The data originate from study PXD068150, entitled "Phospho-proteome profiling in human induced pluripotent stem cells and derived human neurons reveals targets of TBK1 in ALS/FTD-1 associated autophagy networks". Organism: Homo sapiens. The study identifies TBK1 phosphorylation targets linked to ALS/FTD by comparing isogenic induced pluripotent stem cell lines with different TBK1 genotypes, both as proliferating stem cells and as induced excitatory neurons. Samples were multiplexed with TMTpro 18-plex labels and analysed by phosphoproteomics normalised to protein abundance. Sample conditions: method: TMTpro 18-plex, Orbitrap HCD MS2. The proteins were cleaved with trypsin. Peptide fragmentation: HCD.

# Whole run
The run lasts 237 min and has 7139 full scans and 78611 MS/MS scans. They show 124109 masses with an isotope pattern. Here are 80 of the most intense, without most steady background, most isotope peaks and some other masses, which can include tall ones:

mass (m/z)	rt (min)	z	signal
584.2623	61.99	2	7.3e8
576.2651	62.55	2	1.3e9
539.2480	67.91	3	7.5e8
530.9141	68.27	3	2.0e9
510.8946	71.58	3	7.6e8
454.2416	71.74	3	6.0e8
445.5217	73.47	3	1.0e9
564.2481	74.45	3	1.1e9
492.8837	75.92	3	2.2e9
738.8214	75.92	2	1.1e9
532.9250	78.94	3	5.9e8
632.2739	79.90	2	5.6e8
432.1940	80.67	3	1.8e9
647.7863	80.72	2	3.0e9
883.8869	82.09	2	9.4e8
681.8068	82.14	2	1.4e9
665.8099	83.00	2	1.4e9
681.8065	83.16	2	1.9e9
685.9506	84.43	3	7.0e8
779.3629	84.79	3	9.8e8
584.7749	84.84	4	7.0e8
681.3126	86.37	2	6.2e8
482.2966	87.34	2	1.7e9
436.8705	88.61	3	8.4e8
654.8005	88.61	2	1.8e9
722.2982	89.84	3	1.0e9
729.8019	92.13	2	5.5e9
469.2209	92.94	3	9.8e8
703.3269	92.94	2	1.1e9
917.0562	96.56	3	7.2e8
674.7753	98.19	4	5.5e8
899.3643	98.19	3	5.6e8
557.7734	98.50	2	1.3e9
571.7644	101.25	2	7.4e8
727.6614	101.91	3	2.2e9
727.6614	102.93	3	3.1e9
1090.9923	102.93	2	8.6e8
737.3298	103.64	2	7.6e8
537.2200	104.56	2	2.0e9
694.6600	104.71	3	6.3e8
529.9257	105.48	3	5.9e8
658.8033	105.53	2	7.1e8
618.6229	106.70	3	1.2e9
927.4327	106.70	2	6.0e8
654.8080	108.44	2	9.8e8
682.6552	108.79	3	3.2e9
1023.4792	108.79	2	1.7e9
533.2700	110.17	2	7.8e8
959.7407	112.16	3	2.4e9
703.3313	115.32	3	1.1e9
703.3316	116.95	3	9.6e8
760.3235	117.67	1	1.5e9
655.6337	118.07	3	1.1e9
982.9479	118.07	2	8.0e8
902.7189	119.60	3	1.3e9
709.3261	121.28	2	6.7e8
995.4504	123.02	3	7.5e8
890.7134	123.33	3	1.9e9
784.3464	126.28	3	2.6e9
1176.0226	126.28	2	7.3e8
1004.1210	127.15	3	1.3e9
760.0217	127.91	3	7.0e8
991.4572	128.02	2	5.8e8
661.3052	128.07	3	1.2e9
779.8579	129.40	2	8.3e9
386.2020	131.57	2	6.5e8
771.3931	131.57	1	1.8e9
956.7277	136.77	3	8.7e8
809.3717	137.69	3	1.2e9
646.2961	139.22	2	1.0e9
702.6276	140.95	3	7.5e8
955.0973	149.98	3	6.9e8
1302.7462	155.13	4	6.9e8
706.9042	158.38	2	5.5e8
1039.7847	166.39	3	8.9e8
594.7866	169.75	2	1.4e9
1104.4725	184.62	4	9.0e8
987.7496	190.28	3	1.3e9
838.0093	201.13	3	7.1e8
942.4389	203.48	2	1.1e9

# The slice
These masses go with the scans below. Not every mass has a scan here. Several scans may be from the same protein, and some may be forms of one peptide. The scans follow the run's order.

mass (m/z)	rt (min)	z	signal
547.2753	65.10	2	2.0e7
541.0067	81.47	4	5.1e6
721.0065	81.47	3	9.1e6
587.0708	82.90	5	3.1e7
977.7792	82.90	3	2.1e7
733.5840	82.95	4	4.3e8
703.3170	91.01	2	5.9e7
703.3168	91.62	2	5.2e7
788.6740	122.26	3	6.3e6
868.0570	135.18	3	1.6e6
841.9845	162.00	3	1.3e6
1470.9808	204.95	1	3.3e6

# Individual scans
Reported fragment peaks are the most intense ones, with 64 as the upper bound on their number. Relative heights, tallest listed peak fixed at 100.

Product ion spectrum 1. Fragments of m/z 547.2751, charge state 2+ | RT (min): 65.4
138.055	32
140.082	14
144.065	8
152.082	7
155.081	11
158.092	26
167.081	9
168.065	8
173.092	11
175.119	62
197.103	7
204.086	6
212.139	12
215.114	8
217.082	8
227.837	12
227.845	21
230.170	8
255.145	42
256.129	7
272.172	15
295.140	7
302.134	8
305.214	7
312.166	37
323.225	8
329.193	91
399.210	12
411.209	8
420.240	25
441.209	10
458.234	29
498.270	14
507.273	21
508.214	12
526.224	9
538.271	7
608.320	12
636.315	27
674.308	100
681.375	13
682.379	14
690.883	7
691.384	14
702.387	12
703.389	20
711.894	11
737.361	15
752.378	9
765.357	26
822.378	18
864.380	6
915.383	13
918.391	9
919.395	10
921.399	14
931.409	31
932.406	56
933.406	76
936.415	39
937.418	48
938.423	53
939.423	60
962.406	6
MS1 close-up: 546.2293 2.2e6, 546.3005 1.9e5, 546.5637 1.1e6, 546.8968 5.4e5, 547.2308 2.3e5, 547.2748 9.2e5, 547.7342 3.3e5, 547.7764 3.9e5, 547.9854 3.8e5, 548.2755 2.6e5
Interpretation: [+304.2071]-DSEEGPR
Match probability: 99%
From: Hepatoma-derived growth factor-related protein 2 (HDGFL2, Q7Z4V5)
Peak annotations:
mz,ion
155.081,internal GP
158.092,y1-NH3
175.119,y1
217.082,internal SE
255.145,y2-NH3
272.172,y2
305.214,tag ion
312.166,y3-NH3
329.193,y3
420.240,b1
441.209,y4-NH3
458.234,y4
507.273,b2
538.271,precursor-H2O^2
608.320,a3
636.315,b3
674.308,y6
737.361,a4
765.357,b4
822.378,b5

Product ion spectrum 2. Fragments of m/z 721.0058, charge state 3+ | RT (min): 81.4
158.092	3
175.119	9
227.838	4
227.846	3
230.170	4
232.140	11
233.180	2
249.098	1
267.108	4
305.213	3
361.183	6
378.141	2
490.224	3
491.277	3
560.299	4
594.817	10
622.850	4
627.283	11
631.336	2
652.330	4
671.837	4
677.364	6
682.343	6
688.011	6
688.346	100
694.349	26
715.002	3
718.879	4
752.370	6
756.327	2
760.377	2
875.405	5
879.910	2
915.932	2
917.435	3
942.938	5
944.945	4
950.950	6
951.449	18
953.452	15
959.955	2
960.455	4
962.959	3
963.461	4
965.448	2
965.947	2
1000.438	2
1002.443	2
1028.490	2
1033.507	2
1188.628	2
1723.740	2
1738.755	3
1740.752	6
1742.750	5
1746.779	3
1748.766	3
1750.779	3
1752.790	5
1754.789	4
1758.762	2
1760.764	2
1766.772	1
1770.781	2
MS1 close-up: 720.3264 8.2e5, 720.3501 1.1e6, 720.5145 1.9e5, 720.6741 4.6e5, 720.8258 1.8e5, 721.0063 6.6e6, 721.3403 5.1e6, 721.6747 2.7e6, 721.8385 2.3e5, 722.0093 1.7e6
Interpretation: [+304.2071]-GES[+79.9663]AEDK[+304.2071]EHEEGR
Match probability: 99%
From: Hepatoma-derived growth factor-related protein 2 (HDGFL2, Q7Z4V5)
Peak annotations:
mz,ion
158.092,y1-NH3
175.119,y1
232.140,y2
249.098,internal EH-H2O
267.108,internal EH
305.213,tag ion
361.183,y3
490.224,y4
491.277,b2
560.299,b3-H3PO4
594.817,y7^2
627.283,y5
631.336,b4-H3PO4
652.330,y8^2
688.346,precursor-H3PO4^3
715.002,precursor-H2O^3
718.879,b8-H3PO4^2
752.370,y10^2
756.327,y6
760.377,b5-H3PO4
875.405,b6-H3PO4
1188.628,y7

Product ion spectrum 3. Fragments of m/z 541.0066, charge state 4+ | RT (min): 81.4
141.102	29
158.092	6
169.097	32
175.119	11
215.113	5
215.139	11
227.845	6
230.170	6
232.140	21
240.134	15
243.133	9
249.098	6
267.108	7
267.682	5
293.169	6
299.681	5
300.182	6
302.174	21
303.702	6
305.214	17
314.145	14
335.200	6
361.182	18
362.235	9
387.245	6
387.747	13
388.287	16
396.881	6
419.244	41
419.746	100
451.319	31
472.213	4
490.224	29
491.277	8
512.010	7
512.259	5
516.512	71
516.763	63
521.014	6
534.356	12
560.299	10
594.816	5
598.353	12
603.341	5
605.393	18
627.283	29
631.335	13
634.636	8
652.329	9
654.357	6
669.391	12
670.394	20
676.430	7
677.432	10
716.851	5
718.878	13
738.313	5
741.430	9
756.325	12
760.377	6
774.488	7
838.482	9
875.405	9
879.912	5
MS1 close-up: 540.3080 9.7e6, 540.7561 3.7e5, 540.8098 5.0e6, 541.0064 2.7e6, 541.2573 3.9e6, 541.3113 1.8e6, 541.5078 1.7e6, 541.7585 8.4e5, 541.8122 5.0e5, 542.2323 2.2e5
The same neutral mass as scan 2, at another charge and at about the same time. Recurring here: that scan's y1, y2, y3, y4, y5, y6, y7^2 and y8^2.
Interpretation: [+304.2071]-GES[+79.9663]AEDK[+304.2071]EHEEGR
Match probability: 99%
From: Hepatoma-derived growth factor-related protein 2 (HDGFL2, Q7Z4V5)
Peak annotations:
mz,ion
158.092,y1-NH3
175.119,y1
215.113,y2-NH3
232.140,y2
305.214,tag ion
314.145,y5^2
361.182,y3
362.235,b1
396.881,y7^3
472.213,y4-H2O
490.224,y4
491.277,b2
516.512,precursor-H3PO4^4
516.763,precursor-H3PO4^4 M+1
560.299,b3-H3PO4
594.816,y7^2
627.283,y5
631.335,b4-H3PO4
652.329,y8^2
654.357,b7-H3PO4^2
716.851,y9^2
718.878,b8-H3PO4^2
738.313,y6-H2O
756.325,y6
760.377,b5-H3PO4
875.405,b6-H3PO4

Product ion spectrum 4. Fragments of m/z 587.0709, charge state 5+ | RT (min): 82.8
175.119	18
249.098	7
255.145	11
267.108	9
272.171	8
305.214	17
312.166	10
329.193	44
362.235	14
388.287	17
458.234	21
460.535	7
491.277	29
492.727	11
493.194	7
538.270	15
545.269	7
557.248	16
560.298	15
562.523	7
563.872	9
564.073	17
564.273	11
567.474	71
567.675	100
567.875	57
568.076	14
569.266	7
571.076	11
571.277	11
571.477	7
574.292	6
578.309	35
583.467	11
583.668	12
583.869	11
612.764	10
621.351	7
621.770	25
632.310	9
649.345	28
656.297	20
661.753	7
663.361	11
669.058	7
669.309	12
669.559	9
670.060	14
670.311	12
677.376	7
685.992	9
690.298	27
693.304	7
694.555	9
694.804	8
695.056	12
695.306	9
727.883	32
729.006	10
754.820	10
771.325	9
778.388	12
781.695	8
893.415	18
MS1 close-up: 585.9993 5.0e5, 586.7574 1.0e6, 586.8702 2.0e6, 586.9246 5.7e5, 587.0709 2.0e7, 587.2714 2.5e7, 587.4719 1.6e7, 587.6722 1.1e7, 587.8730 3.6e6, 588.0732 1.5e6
Relative to scan 3, the neutral mass is about 770.32 Da heavier. Shared peaks include that scan's b1, b2 and y1.
Interpretation: [+304.2071]-GESAEDK[+304.2071]EHEEGRDS[+79.9663]EEGPR
Match probability: 99%
From: Hepatoma-derived growth factor-related protein 2 (HDGFL2, Q7Z4V5)
Peak annotations:
mz,ion
175.119,y1
249.098,internal EH-H2O
255.145,y2-NH3
267.108,internal EH
272.171,y2
305.214,tag ion
312.166,y3-NH3
329.193,y3
362.235,b1
458.234,y4
491.277,b2
492.727,y9-H3PO4^2
493.194,y12^3
557.248,y10-H3PO4^2
560.298,b3-H2O
567.474,precursor-H3PO4^5
567.675,precursor-H3PO4^5 M+1
567.875,precursor-H3PO4^5 M+2
568.076,precursor-H3PO4^5 M+3
569.266,y5-H2O
574.292,b10^3
578.309,b3
583.467,precursor-H2O^5
583.668,precursor-NH3^5
583.869,precursor-NH3^5 M+1
621.351,a4
621.770,y11-H3PO4^2
649.345,b4
656.297,y6-H3PO4
661.753,y11-H2O^2
663.361,b7^2
677.376,internal EDK[+304.2071]
690.298,y12-H3PO4^2
727.883,b8^2
754.820,y13-H3PO4^2
771.325,y7-H3PO4
778.388,b5
893.415,b6

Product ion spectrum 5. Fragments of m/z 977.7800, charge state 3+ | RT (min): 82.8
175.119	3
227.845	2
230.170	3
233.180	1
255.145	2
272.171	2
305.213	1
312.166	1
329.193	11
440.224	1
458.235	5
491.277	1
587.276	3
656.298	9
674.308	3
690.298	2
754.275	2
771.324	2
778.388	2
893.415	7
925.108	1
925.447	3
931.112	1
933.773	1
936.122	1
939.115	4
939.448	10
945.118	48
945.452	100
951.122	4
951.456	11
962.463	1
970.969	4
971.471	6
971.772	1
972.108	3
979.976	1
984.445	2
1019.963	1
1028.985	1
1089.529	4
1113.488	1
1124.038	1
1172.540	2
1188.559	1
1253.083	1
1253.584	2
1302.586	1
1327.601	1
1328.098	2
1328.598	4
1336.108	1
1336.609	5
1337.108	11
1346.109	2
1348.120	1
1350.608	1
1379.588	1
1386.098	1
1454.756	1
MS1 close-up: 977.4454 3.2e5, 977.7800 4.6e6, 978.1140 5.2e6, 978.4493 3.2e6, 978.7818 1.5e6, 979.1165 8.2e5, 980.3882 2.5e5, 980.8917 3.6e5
Same neutral mass as scan 4, at another charge and at about the same time. The peaks in common include that scan's b2, b5, b6, y1, y2, y3 and y4.
Interpretation: [+304.2071]-GESAEDK[+304.2071]EHEEGRDS[+79.9663]EEGPR
Match probability: 99%
From: Hepatoma-derived growth factor-related protein 2 (HDGFL2, Q7Z4V5)
Peak annotations:
mz,ion
175.119,y1
255.145,y2-NH3
272.171,y2
305.213,tag ion
312.166,y3-NH3
329.193,y3
440.224,y4-H2O
458.235,y4
491.277,b2
587.276,y5
656.298,y6-H3PO4
690.298,y12-H3PO4^2
754.275,y6
771.324,y7-H3PO4
778.388,b5
893.415,b6
925.447,b11^2
945.118,precursor-H3PO4^3
945.452,b12-NH3^2
970.969,y14-H3PO4^2
971.471,y14-H3PO4^2 M+1
971.772,precursor-H2O^3
972.108,precursor-NH3^3
984.445,y9-H3PO4
1019.963,y14^2
1089.529,b14^2
1113.488,y10-H3PO4
1124.038,b15-H3PO4^2
1188.559,b16-H3PO4^2
1253.083,b17-H3PO4^2
1253.584,b17-H3PO4^2 M+1
1379.588,y12-H3PO4
1454.756,b8

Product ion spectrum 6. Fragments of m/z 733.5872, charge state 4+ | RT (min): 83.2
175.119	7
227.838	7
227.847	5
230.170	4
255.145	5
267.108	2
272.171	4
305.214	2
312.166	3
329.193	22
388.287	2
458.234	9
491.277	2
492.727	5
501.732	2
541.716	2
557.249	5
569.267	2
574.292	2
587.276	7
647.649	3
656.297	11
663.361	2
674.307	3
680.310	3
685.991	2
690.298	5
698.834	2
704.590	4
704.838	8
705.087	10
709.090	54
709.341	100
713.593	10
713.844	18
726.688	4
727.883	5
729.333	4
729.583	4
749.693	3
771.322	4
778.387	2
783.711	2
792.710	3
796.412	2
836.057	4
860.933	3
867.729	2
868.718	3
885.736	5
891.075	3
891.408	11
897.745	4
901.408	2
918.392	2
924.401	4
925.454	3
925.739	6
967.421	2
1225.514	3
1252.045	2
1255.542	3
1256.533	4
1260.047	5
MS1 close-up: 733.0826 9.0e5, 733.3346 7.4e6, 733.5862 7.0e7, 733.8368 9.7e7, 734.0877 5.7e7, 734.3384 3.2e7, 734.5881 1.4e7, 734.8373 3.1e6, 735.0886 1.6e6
The same neutral mass as scan 5, at another charge and at about the same time. The peaks in common include scan 5's b2, b5, b11^2, y1, y2, y3, y4 and y5.
Interpretation: [+304.2071]-GESAEDK[+304.2071]EHEEGRDS[+79.9663]EEGPR
Match probability: 99%
From: Hepatoma-derived growth factor-related protein 2 (HDGFL2, Q7Z4V5)
Peak annotations:
mz,ion
175.119,y1
255.145,y2-NH3
267.108,internal EH
272.171,y2
305.214,tag ion
312.166,y3-NH3
329.193,y3
458.234,y4
491.277,b2
492.727,y9-H3PO4^2
541.716,y9^2
557.249,y10-H3PO4^2
569.267,y5-H2O
574.292,b10^3
587.276,y5
656.297,y6-H3PO4
663.361,b7^2
680.310,y14^3
690.298,y12-H3PO4^2
709.090,precursor-H3PO4^4
709.341,precursor-H3PO4^4 M+1
726.688,b14^3
727.883,b8^2
729.333,precursor-NH3^4
729.583,precursor-NH3^4 M+1
771.322,y7-H3PO4
778.387,b5
796.412,b9^2
860.933,b10^2
925.454,b11^2

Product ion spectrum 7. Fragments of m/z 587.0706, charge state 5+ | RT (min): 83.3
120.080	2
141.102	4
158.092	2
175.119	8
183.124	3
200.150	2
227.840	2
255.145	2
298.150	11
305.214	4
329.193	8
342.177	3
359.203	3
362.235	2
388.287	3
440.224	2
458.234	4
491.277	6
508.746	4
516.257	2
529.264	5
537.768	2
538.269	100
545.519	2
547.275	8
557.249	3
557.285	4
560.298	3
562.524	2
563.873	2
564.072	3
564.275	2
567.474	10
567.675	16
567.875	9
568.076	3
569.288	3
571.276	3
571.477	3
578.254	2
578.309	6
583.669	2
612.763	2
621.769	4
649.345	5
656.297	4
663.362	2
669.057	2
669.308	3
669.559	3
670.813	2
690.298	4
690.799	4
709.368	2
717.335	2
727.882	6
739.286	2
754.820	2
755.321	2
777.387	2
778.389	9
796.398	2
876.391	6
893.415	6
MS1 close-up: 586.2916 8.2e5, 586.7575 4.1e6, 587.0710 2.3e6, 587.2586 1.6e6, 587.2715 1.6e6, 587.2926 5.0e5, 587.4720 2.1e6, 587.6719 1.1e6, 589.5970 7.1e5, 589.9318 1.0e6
The same precursor as scan 4. The peaks in common include scan 4's b4, b5, b6, b7^2, b8^2, y1, y3 and y4.
Interpretation: [+304.2071]-GESAEDK[+304.2071]EHEEGRDS[+79.9663]EEGPR
Match probability: 99%
From: Hepatoma-derived growth factor-related protein 2 (HDGFL2, Q7Z4V5)
Peak annotations:
mz,ion
158.092,y1-NH3
175.119,y1
255.145,y2-NH3
305.214,tag ion
329.193,y3
362.235,b1
440.224,y4-H2O
458.234,y4
491.277,b2
557.249,y10-H3PO4^2
560.298,b3-H2O
567.474,precursor-H3PO4^5
567.675,precursor-H3PO4^5 M+1
567.875,precursor-H3PO4^5 M+2
568.076,precursor-H3PO4^5 M+3
578.309,b3
583.669,precursor-NH3^5
621.769,y11-H3PO4^2
649.345,b4
656.297,y6-H3PO4
663.362,b7^2
690.298,y12-H3PO4^2
690.799,y12-H3PO4^2 M+1
727.882,b8^2
739.286,y12^2
754.820,y13-H3PO4^2
755.321,y13-H3PO4^2 M+1
778.389,b5
893.415,b6

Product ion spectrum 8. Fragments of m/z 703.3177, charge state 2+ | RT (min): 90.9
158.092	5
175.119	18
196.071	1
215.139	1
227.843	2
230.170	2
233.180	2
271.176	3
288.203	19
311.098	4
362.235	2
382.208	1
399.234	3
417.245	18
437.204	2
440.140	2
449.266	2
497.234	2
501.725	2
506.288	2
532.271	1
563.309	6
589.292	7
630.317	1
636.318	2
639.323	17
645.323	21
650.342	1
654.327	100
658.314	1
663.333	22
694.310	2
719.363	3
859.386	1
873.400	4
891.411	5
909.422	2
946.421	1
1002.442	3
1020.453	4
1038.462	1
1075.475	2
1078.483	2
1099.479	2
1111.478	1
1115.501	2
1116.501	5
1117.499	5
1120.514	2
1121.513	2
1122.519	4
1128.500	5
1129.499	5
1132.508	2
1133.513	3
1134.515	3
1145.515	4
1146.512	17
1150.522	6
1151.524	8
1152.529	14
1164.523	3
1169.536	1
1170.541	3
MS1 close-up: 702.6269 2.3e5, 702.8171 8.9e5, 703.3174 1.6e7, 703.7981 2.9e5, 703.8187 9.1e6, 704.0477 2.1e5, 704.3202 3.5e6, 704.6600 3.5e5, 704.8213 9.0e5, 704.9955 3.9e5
Interpretation: [+304.2071]-GSGGSS[+79.9663]GDELR
Match probability: 98%
From: Hepatoma-derived growth factor-related protein 2 (HDGFL2, Q7Z4V5)
Peak annotations:
mz,ion
158.092,y1-NH3
175.119,y1
271.176,y2-NH3
288.203,y2
362.235,b1
399.234,y3-H2O
417.245,y3
449.266,b2
506.288,b3
532.271,y4
563.309,b4
589.292,y5
650.342,b5
654.327,precursor-H3PO4^2
658.314,y6-H3PO4
694.310,precursor-H2O^2
719.363,b6-H3PO4
859.386,y9-H3PO4
891.411,b8-H3PO4
946.421,y10-H3PO4
1020.453,b9-H3PO4

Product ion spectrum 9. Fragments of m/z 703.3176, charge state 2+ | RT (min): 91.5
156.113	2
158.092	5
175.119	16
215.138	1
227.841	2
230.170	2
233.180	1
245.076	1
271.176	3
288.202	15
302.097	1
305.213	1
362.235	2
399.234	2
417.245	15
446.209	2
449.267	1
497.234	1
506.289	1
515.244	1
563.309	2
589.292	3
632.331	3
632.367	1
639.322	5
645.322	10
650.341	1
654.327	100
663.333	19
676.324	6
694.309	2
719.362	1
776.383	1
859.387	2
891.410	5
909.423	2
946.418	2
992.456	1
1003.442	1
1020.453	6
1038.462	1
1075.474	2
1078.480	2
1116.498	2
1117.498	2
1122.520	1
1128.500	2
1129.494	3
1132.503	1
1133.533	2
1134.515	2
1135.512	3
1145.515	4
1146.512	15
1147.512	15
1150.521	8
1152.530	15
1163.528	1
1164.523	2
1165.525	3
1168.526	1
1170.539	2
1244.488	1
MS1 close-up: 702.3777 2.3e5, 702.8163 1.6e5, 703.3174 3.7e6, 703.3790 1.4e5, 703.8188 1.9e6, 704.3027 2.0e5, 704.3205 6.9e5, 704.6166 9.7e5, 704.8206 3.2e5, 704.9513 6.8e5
The same precursor as scan 8. A modification may sit on another residue here, which would move the fragments between the two sites. Recurring here: that scan's b1, b2, b3, b4, y1, y2, y3 and y5.
Interpretation: [+304.2071]-GSGGS[+79.9663]SGDELR
Match probability: 80%
Next best: [+304.2071]-GSGGSS[+79.9663]GDELR, 20%
Too few site-determining ions to place the modification firmly.
From: Hepatoma-derived growth factor-related protein 2 (HDGFL2, Q7Z4V5)
Peak annotations for the first candidate:
mz,ion
158.092,y1-NH3
175.119,y1
245.076,internal DE
271.176,y2-NH3
288.202,y2
302.097,internal GDE
305.213,tag ion
362.235,b1
399.234,y3-H2O
417.245,y3
449.267,b2
506.289,b3
515.244,y4-NH3
563.309,b4
589.292,y5
632.331,b5-H3PO4
654.327,precursor-H3PO4^2
676.324,y6
694.309,precursor-H2O^2
719.362,b6-H3PO4
776.383,b7-H3PO4
859.387,y9-H3PO4
891.410,b8-H3PO4
946.418,y10-H3PO4
1020.453,b9-H3PO4
1133.533,b10-H3PO4

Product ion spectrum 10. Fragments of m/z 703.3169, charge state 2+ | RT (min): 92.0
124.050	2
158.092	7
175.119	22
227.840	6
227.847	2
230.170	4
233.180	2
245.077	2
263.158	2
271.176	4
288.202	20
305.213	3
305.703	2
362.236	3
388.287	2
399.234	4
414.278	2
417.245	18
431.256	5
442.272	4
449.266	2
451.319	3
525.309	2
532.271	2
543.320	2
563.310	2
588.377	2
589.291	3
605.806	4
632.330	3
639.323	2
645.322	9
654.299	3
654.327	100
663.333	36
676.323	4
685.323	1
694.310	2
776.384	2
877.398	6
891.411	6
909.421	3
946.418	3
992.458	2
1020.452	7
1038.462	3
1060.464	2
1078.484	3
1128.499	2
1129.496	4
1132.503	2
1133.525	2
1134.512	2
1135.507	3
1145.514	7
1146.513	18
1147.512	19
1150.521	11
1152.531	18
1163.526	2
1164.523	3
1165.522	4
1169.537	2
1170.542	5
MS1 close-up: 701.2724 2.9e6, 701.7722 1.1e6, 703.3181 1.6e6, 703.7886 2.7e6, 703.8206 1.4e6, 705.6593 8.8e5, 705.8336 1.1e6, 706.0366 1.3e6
The same precursor as scan 8. A modification may sit on another residue here, which would move the fragments between the two sites. Shared peaks include scan 8's b1, b2, b4, y1, y2, y3, y4 and y5.
Interpretation: [+304.2071]-GSGGS[+79.9663]SGDELR
Match probability: 80%
Next best: [+304.2071]-GS[+79.9663]GGSSGDELR, 15%
Too few site-determining ions to place the modification firmly.
From: Hepatoma-derived growth factor-related protein 2 (HDGFL2, Q7Z4V5)
Peak annotations for the first candidate:
mz,ion
158.092,y1-NH3
175.119,y1
245.077,internal DE
271.176,y2-NH3
288.202,y2
305.213,tag ion
362.236,b1
399.234,y3-H2O
417.245,y3
431.256,b2-H2O
449.266,b2
532.271,y4
563.310,b4
589.291,y5
632.330,b5-H3PO4
654.327,precursor-H3PO4^2
676.323,y6
694.310,precursor-H2O^2
776.384,b7-H3PO4
891.411,b8-H3PO4
946.418,y10-H3PO4
1020.452,b9-H3PO4

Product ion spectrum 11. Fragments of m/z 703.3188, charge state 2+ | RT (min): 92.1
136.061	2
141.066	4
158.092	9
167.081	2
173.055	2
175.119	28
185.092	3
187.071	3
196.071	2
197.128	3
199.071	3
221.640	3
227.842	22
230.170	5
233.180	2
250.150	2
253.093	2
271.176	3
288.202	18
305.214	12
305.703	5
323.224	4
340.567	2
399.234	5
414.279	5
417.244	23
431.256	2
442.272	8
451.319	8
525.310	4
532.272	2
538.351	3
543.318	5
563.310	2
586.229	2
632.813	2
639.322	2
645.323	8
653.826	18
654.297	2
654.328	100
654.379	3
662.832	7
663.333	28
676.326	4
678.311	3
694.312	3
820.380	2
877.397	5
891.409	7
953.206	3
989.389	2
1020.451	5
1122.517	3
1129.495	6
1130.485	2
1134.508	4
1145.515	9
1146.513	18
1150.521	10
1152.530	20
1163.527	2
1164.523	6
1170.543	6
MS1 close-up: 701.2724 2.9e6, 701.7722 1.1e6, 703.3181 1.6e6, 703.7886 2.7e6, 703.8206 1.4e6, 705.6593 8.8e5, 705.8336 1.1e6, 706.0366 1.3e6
The same precursor as scan 8. A modification may sit on another residue here, which would move the fragments between the two sites. The peaks in common include scan 8's y1, y2, y3 and y4.
Interpretation: [+304.2071]-GS[+79.9663]GGSSGDELR
Match probability: 95%
From: Hepatoma-derived growth factor-related protein 2 (HDGFL2, Q7Z4V5)
Peak annotations:
mz,ion
158.092,y1-NH3
173.055,internal GD
175.119,y1
271.176,y2-NH3
288.202,y2
305.214,tag ion
399.234,y3-H2O
417.244,y3
431.256,b2-H3PO4
532.272,y4
654.328,precursor-H3PO4^2
676.326,y6
694.312,precursor-H2O^2
820.380,y8
877.397,y9
891.409,b8-H3PO4
989.389,b8
1020.451,b9-H3PO4

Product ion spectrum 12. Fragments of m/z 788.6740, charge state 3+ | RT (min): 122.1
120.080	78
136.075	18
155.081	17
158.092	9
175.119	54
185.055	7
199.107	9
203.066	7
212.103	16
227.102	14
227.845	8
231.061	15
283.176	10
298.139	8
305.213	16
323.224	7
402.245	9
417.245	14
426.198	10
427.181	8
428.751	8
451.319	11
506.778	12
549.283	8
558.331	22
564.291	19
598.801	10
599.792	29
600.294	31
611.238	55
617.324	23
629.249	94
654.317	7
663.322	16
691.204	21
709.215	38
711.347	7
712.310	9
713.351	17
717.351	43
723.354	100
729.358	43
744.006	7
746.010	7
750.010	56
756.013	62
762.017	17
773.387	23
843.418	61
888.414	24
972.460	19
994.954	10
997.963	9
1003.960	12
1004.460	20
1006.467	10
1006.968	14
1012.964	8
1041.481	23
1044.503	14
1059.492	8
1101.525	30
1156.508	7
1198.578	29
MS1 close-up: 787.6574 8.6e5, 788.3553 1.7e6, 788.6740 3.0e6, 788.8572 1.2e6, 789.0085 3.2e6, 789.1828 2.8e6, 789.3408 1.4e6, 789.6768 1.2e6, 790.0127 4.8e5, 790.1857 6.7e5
Interpretation: [+304.2071]-GRGPPSSS[+79.9663]DS[+79.9663]EPEAELER
Match probability: 55%
Next best: [+304.2071]-GRGPPSS[+79.9663]SDS[+79.9663]EPEAELER, 30%; [+304.2071]-GRGPPS[+79.9663]SSDS[+79.9663]EPEAELER, 5%
Too few site-determining ions to place the modification firmly.
From: Hepatoma-derived growth factor-related protein 2 (HDGFL2, Q7Z4V5)
Peak annotations for the first candidate:
mz,ion
158.092,y1-NH3
175.119,y1
298.139,internal PEA
305.213,tag ion
417.245,y3
427.181,internal EPEA
428.751,b6^2
506.778,b8-H3PO4^2
558.331,b3-NH3
564.291,b9-H3PO4^2
600.294,y5-NH3
617.324,y5
712.310,b11-H3PO4^2
756.013,precursor-H3PO4^3
843.418,y7
972.460,y8
1041.481,y9-H3PO4
1156.508,y10-H3PO4

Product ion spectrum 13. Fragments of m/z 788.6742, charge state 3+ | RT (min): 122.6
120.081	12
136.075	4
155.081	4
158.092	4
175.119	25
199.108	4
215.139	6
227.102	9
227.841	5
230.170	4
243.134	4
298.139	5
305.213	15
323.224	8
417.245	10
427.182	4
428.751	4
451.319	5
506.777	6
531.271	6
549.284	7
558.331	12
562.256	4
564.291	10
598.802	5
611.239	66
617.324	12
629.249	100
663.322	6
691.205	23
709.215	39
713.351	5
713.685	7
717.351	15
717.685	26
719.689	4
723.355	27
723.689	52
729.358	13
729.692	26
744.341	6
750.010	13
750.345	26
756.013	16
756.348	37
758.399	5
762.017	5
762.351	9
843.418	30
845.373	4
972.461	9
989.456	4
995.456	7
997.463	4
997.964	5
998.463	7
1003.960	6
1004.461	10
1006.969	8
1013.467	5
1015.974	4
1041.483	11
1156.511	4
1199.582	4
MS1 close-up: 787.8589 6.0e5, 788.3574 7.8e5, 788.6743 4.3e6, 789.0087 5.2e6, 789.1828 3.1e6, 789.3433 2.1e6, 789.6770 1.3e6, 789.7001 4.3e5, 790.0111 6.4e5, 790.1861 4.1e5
Interpretation: [+304.2071]-GRGPPSSS[+79.9663]DS[+79.9663]EPEAELER
Match probability: 50%
Next best: [+304.2071]-GRGPPSS[+79.9663]SDS[+79.9663]EPEAELER, 30%; [+304.2071]-GRGPPS[+79.9663]SSDS[+79.9663]EPEAELER, 5%
Too few site-determining ions to place the modification firmly.
From: Hepatoma-derived growth factor-related protein 2 (HDGFL2, Q7Z4V5)
Peak annotations for the first candidate:
mz,ion
158.092,y1-NH3
175.119,y1
305.213,tag ion
417.245,y3
428.751,b6^2
506.777,b8-H3PO4^2
558.331,b3-NH3
564.291,b9-H3PO4^2
617.324,y5
756.013,precursor-H3PO4^3
756.348,precursor-H3PO4^3 M+1
843.418,y7
972.461,y8
1041.483,y9-H3PO4
1156.511,y10-H3PO4

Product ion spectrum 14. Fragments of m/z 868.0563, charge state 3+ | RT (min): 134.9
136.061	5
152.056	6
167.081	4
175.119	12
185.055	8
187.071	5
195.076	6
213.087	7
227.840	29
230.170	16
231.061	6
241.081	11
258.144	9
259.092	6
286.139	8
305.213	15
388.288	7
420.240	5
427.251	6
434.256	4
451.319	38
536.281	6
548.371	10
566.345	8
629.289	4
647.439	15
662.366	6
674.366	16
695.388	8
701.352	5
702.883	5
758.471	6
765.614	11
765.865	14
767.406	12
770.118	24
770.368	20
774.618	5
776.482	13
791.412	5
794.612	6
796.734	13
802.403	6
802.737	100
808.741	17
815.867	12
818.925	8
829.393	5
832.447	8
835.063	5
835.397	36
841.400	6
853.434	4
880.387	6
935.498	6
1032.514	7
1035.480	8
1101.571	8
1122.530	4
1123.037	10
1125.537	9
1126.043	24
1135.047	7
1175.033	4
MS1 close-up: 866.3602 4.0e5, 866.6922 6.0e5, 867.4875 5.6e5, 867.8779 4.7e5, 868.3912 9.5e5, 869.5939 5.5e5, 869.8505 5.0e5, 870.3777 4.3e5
Interpretation: [+304.2071]-GSGGS[+79.9663]S[+79.9663]GDELREDDEPVK[+304.2071]
Match probability: 40%
Next best: [+304.2071]-GS[+79.9663]GGSS[+79.9663]GDELREDDEPVK[+304.2071], 25%; [+304.2071]-GS[+79.9663]GGS[+79.9663]SGDELREDDEPVK[+304.2071], 20%
Too few site-determining ions to place the modification firmly.
From: Hepatoma-derived growth factor-related protein 2 (HDGFL2, Q7Z4V5)
Peak annotations for the first candidate:
mz,ion
305.213,tag ion
451.319,y1
647.439,y3
702.883,y9^2
758.471,y4-H2O
767.406,y10^2
776.482,y4
835.397,precursor-H3PO4^3
853.434,y12^2

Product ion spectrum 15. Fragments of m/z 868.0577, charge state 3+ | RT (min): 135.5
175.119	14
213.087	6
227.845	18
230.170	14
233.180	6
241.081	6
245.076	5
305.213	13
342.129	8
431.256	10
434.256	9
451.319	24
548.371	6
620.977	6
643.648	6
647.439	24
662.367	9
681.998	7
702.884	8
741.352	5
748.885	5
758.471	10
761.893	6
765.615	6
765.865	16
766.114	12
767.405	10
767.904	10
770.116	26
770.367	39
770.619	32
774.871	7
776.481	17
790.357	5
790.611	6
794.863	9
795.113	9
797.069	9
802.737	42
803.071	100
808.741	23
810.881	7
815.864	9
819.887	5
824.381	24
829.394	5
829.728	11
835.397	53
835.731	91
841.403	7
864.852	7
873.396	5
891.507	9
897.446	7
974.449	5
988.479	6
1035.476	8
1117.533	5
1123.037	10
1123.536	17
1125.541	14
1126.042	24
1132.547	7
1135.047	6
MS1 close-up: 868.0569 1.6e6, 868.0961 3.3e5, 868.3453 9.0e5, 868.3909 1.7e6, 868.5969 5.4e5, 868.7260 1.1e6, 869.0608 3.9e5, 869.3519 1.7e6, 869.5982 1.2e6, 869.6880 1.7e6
Interpretation: [+304.2071]-GS[+79.9663]GGS[+79.9663]SGDELREDDEPVK[+304.2071]
Match probability: 45%
Next best: [+304.2071]-GS[+79.9663]GGSS[+79.9663]GDELREDDEPVK[+304.2071], 35%; [+304.2071]-GSGGS[+79.9663]S[+79.9663]GDELREDDEPVK[+304.2071], 5%
Too few site-determining ions to place the modification firmly.
From: Hepatoma-derived growth factor-related protein 2 (HDGFL2, Q7Z4V5)
Peak annotations for the first candidate:
mz,ion
305.213,tag ion
431.256,b2-H3PO4
451.319,y1
647.439,y3
702.884,y9^2
758.471,y4-H2O
767.405,y10^2
767.904,y10^2 M+1
776.481,y4
835.397,precursor-H3PO4^3
835.731,precursor-H3PO4^3 M+1
864.852,b14-H3PO4^2
891.507,y5
988.479,y16-H3PO4^2

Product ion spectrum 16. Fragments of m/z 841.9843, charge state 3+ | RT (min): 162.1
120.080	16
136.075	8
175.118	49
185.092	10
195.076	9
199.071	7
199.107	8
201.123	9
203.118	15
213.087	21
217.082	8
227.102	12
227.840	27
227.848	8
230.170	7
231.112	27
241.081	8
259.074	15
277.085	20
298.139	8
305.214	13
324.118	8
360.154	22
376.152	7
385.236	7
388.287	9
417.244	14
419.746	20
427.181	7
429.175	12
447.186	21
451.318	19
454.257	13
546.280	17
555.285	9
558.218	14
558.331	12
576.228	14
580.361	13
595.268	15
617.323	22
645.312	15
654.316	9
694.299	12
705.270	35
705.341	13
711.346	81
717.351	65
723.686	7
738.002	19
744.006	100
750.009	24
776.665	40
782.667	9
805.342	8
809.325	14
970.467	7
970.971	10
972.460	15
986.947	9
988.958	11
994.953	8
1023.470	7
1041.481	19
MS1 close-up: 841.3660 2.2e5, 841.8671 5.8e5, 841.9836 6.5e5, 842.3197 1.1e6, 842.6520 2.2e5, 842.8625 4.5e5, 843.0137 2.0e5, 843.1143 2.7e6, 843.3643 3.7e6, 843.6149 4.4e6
Interpretation: [+304.2071]-GRGPPS[+79.9663]S[+79.9663]S[+79.9663]DS[+79.9663]EPEAELER
Match probability: 90%
From: Hepatoma-derived growth factor-related protein 2 (HDGFL2, Q7Z4V5)
Peak annotations:
mz,ion
175.118,y1
305.214,tag ion
385.236,b5^2
417.244,y3
419.746,b6-H3PO4^2
558.331,b3-NH3
617.323,y5
809.325,precursor-H3PO4^3
972.460,y8
1041.481,y9-H3PO4

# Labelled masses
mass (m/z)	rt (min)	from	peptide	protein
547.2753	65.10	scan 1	[+304.2071]-DSEEGPR	HDGFL2
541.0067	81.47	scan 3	[+304.2071]-GES[+79.9663]AEDK[+304.2071]EHEEGR	HDGFL2
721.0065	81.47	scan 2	[+304.2071]-GES[+79.9663]AEDK[+304.2071]EHEEGR	HDGFL2
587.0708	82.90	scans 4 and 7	[+304.2071]-GESAEDK[+304.2071]EHEEGRDS[+79.9663]EEGPR	HDGFL2
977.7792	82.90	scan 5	[+304.2071]-GESAEDK[+304.2071]EHEEGRDS[+79.9663]EEGPR	HDGFL2
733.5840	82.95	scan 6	[+304.2071]-GESAEDK[+304.2071]EHEEGRDS[+79.9663]EEGPR	HDGFL2
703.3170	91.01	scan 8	[+304.2071]-GSGGSS[+79.9663]GDELR	HDGFL2
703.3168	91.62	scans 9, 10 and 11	[+304.2071]-GS[+79.9663]GGSSGDELR	HDGFL2
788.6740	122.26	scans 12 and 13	[+304.2071]-GRGPPSSS[+79.9663]DS[+79.9663]EPEAELER (site uncertain)	HDGFL2
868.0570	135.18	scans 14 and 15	[+304.2071]-GS[+79.9663]GGS[+79.9663]SGDELREDDEPVK[+304.2071] (site uncertain)	HDGFL2
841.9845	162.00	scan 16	[+304.2071]-GRGPPS[+79.9663]S[+79.9663]S[+79.9663]DS[+79.9663]EPEAELER	HDGFL2
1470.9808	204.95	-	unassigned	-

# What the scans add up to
- Scans 1, 2, 3, 4, 5, 6, 7, 8, 9, 10, 11, 12, 13, 14, 15 and 16: 6 peptides of Hepatoma-derived growth factor-related protein 2 (HDGFL2, Q7Z4V5). These scans cover residues 365-382, 390-407 and 611-630 of its 671 residues.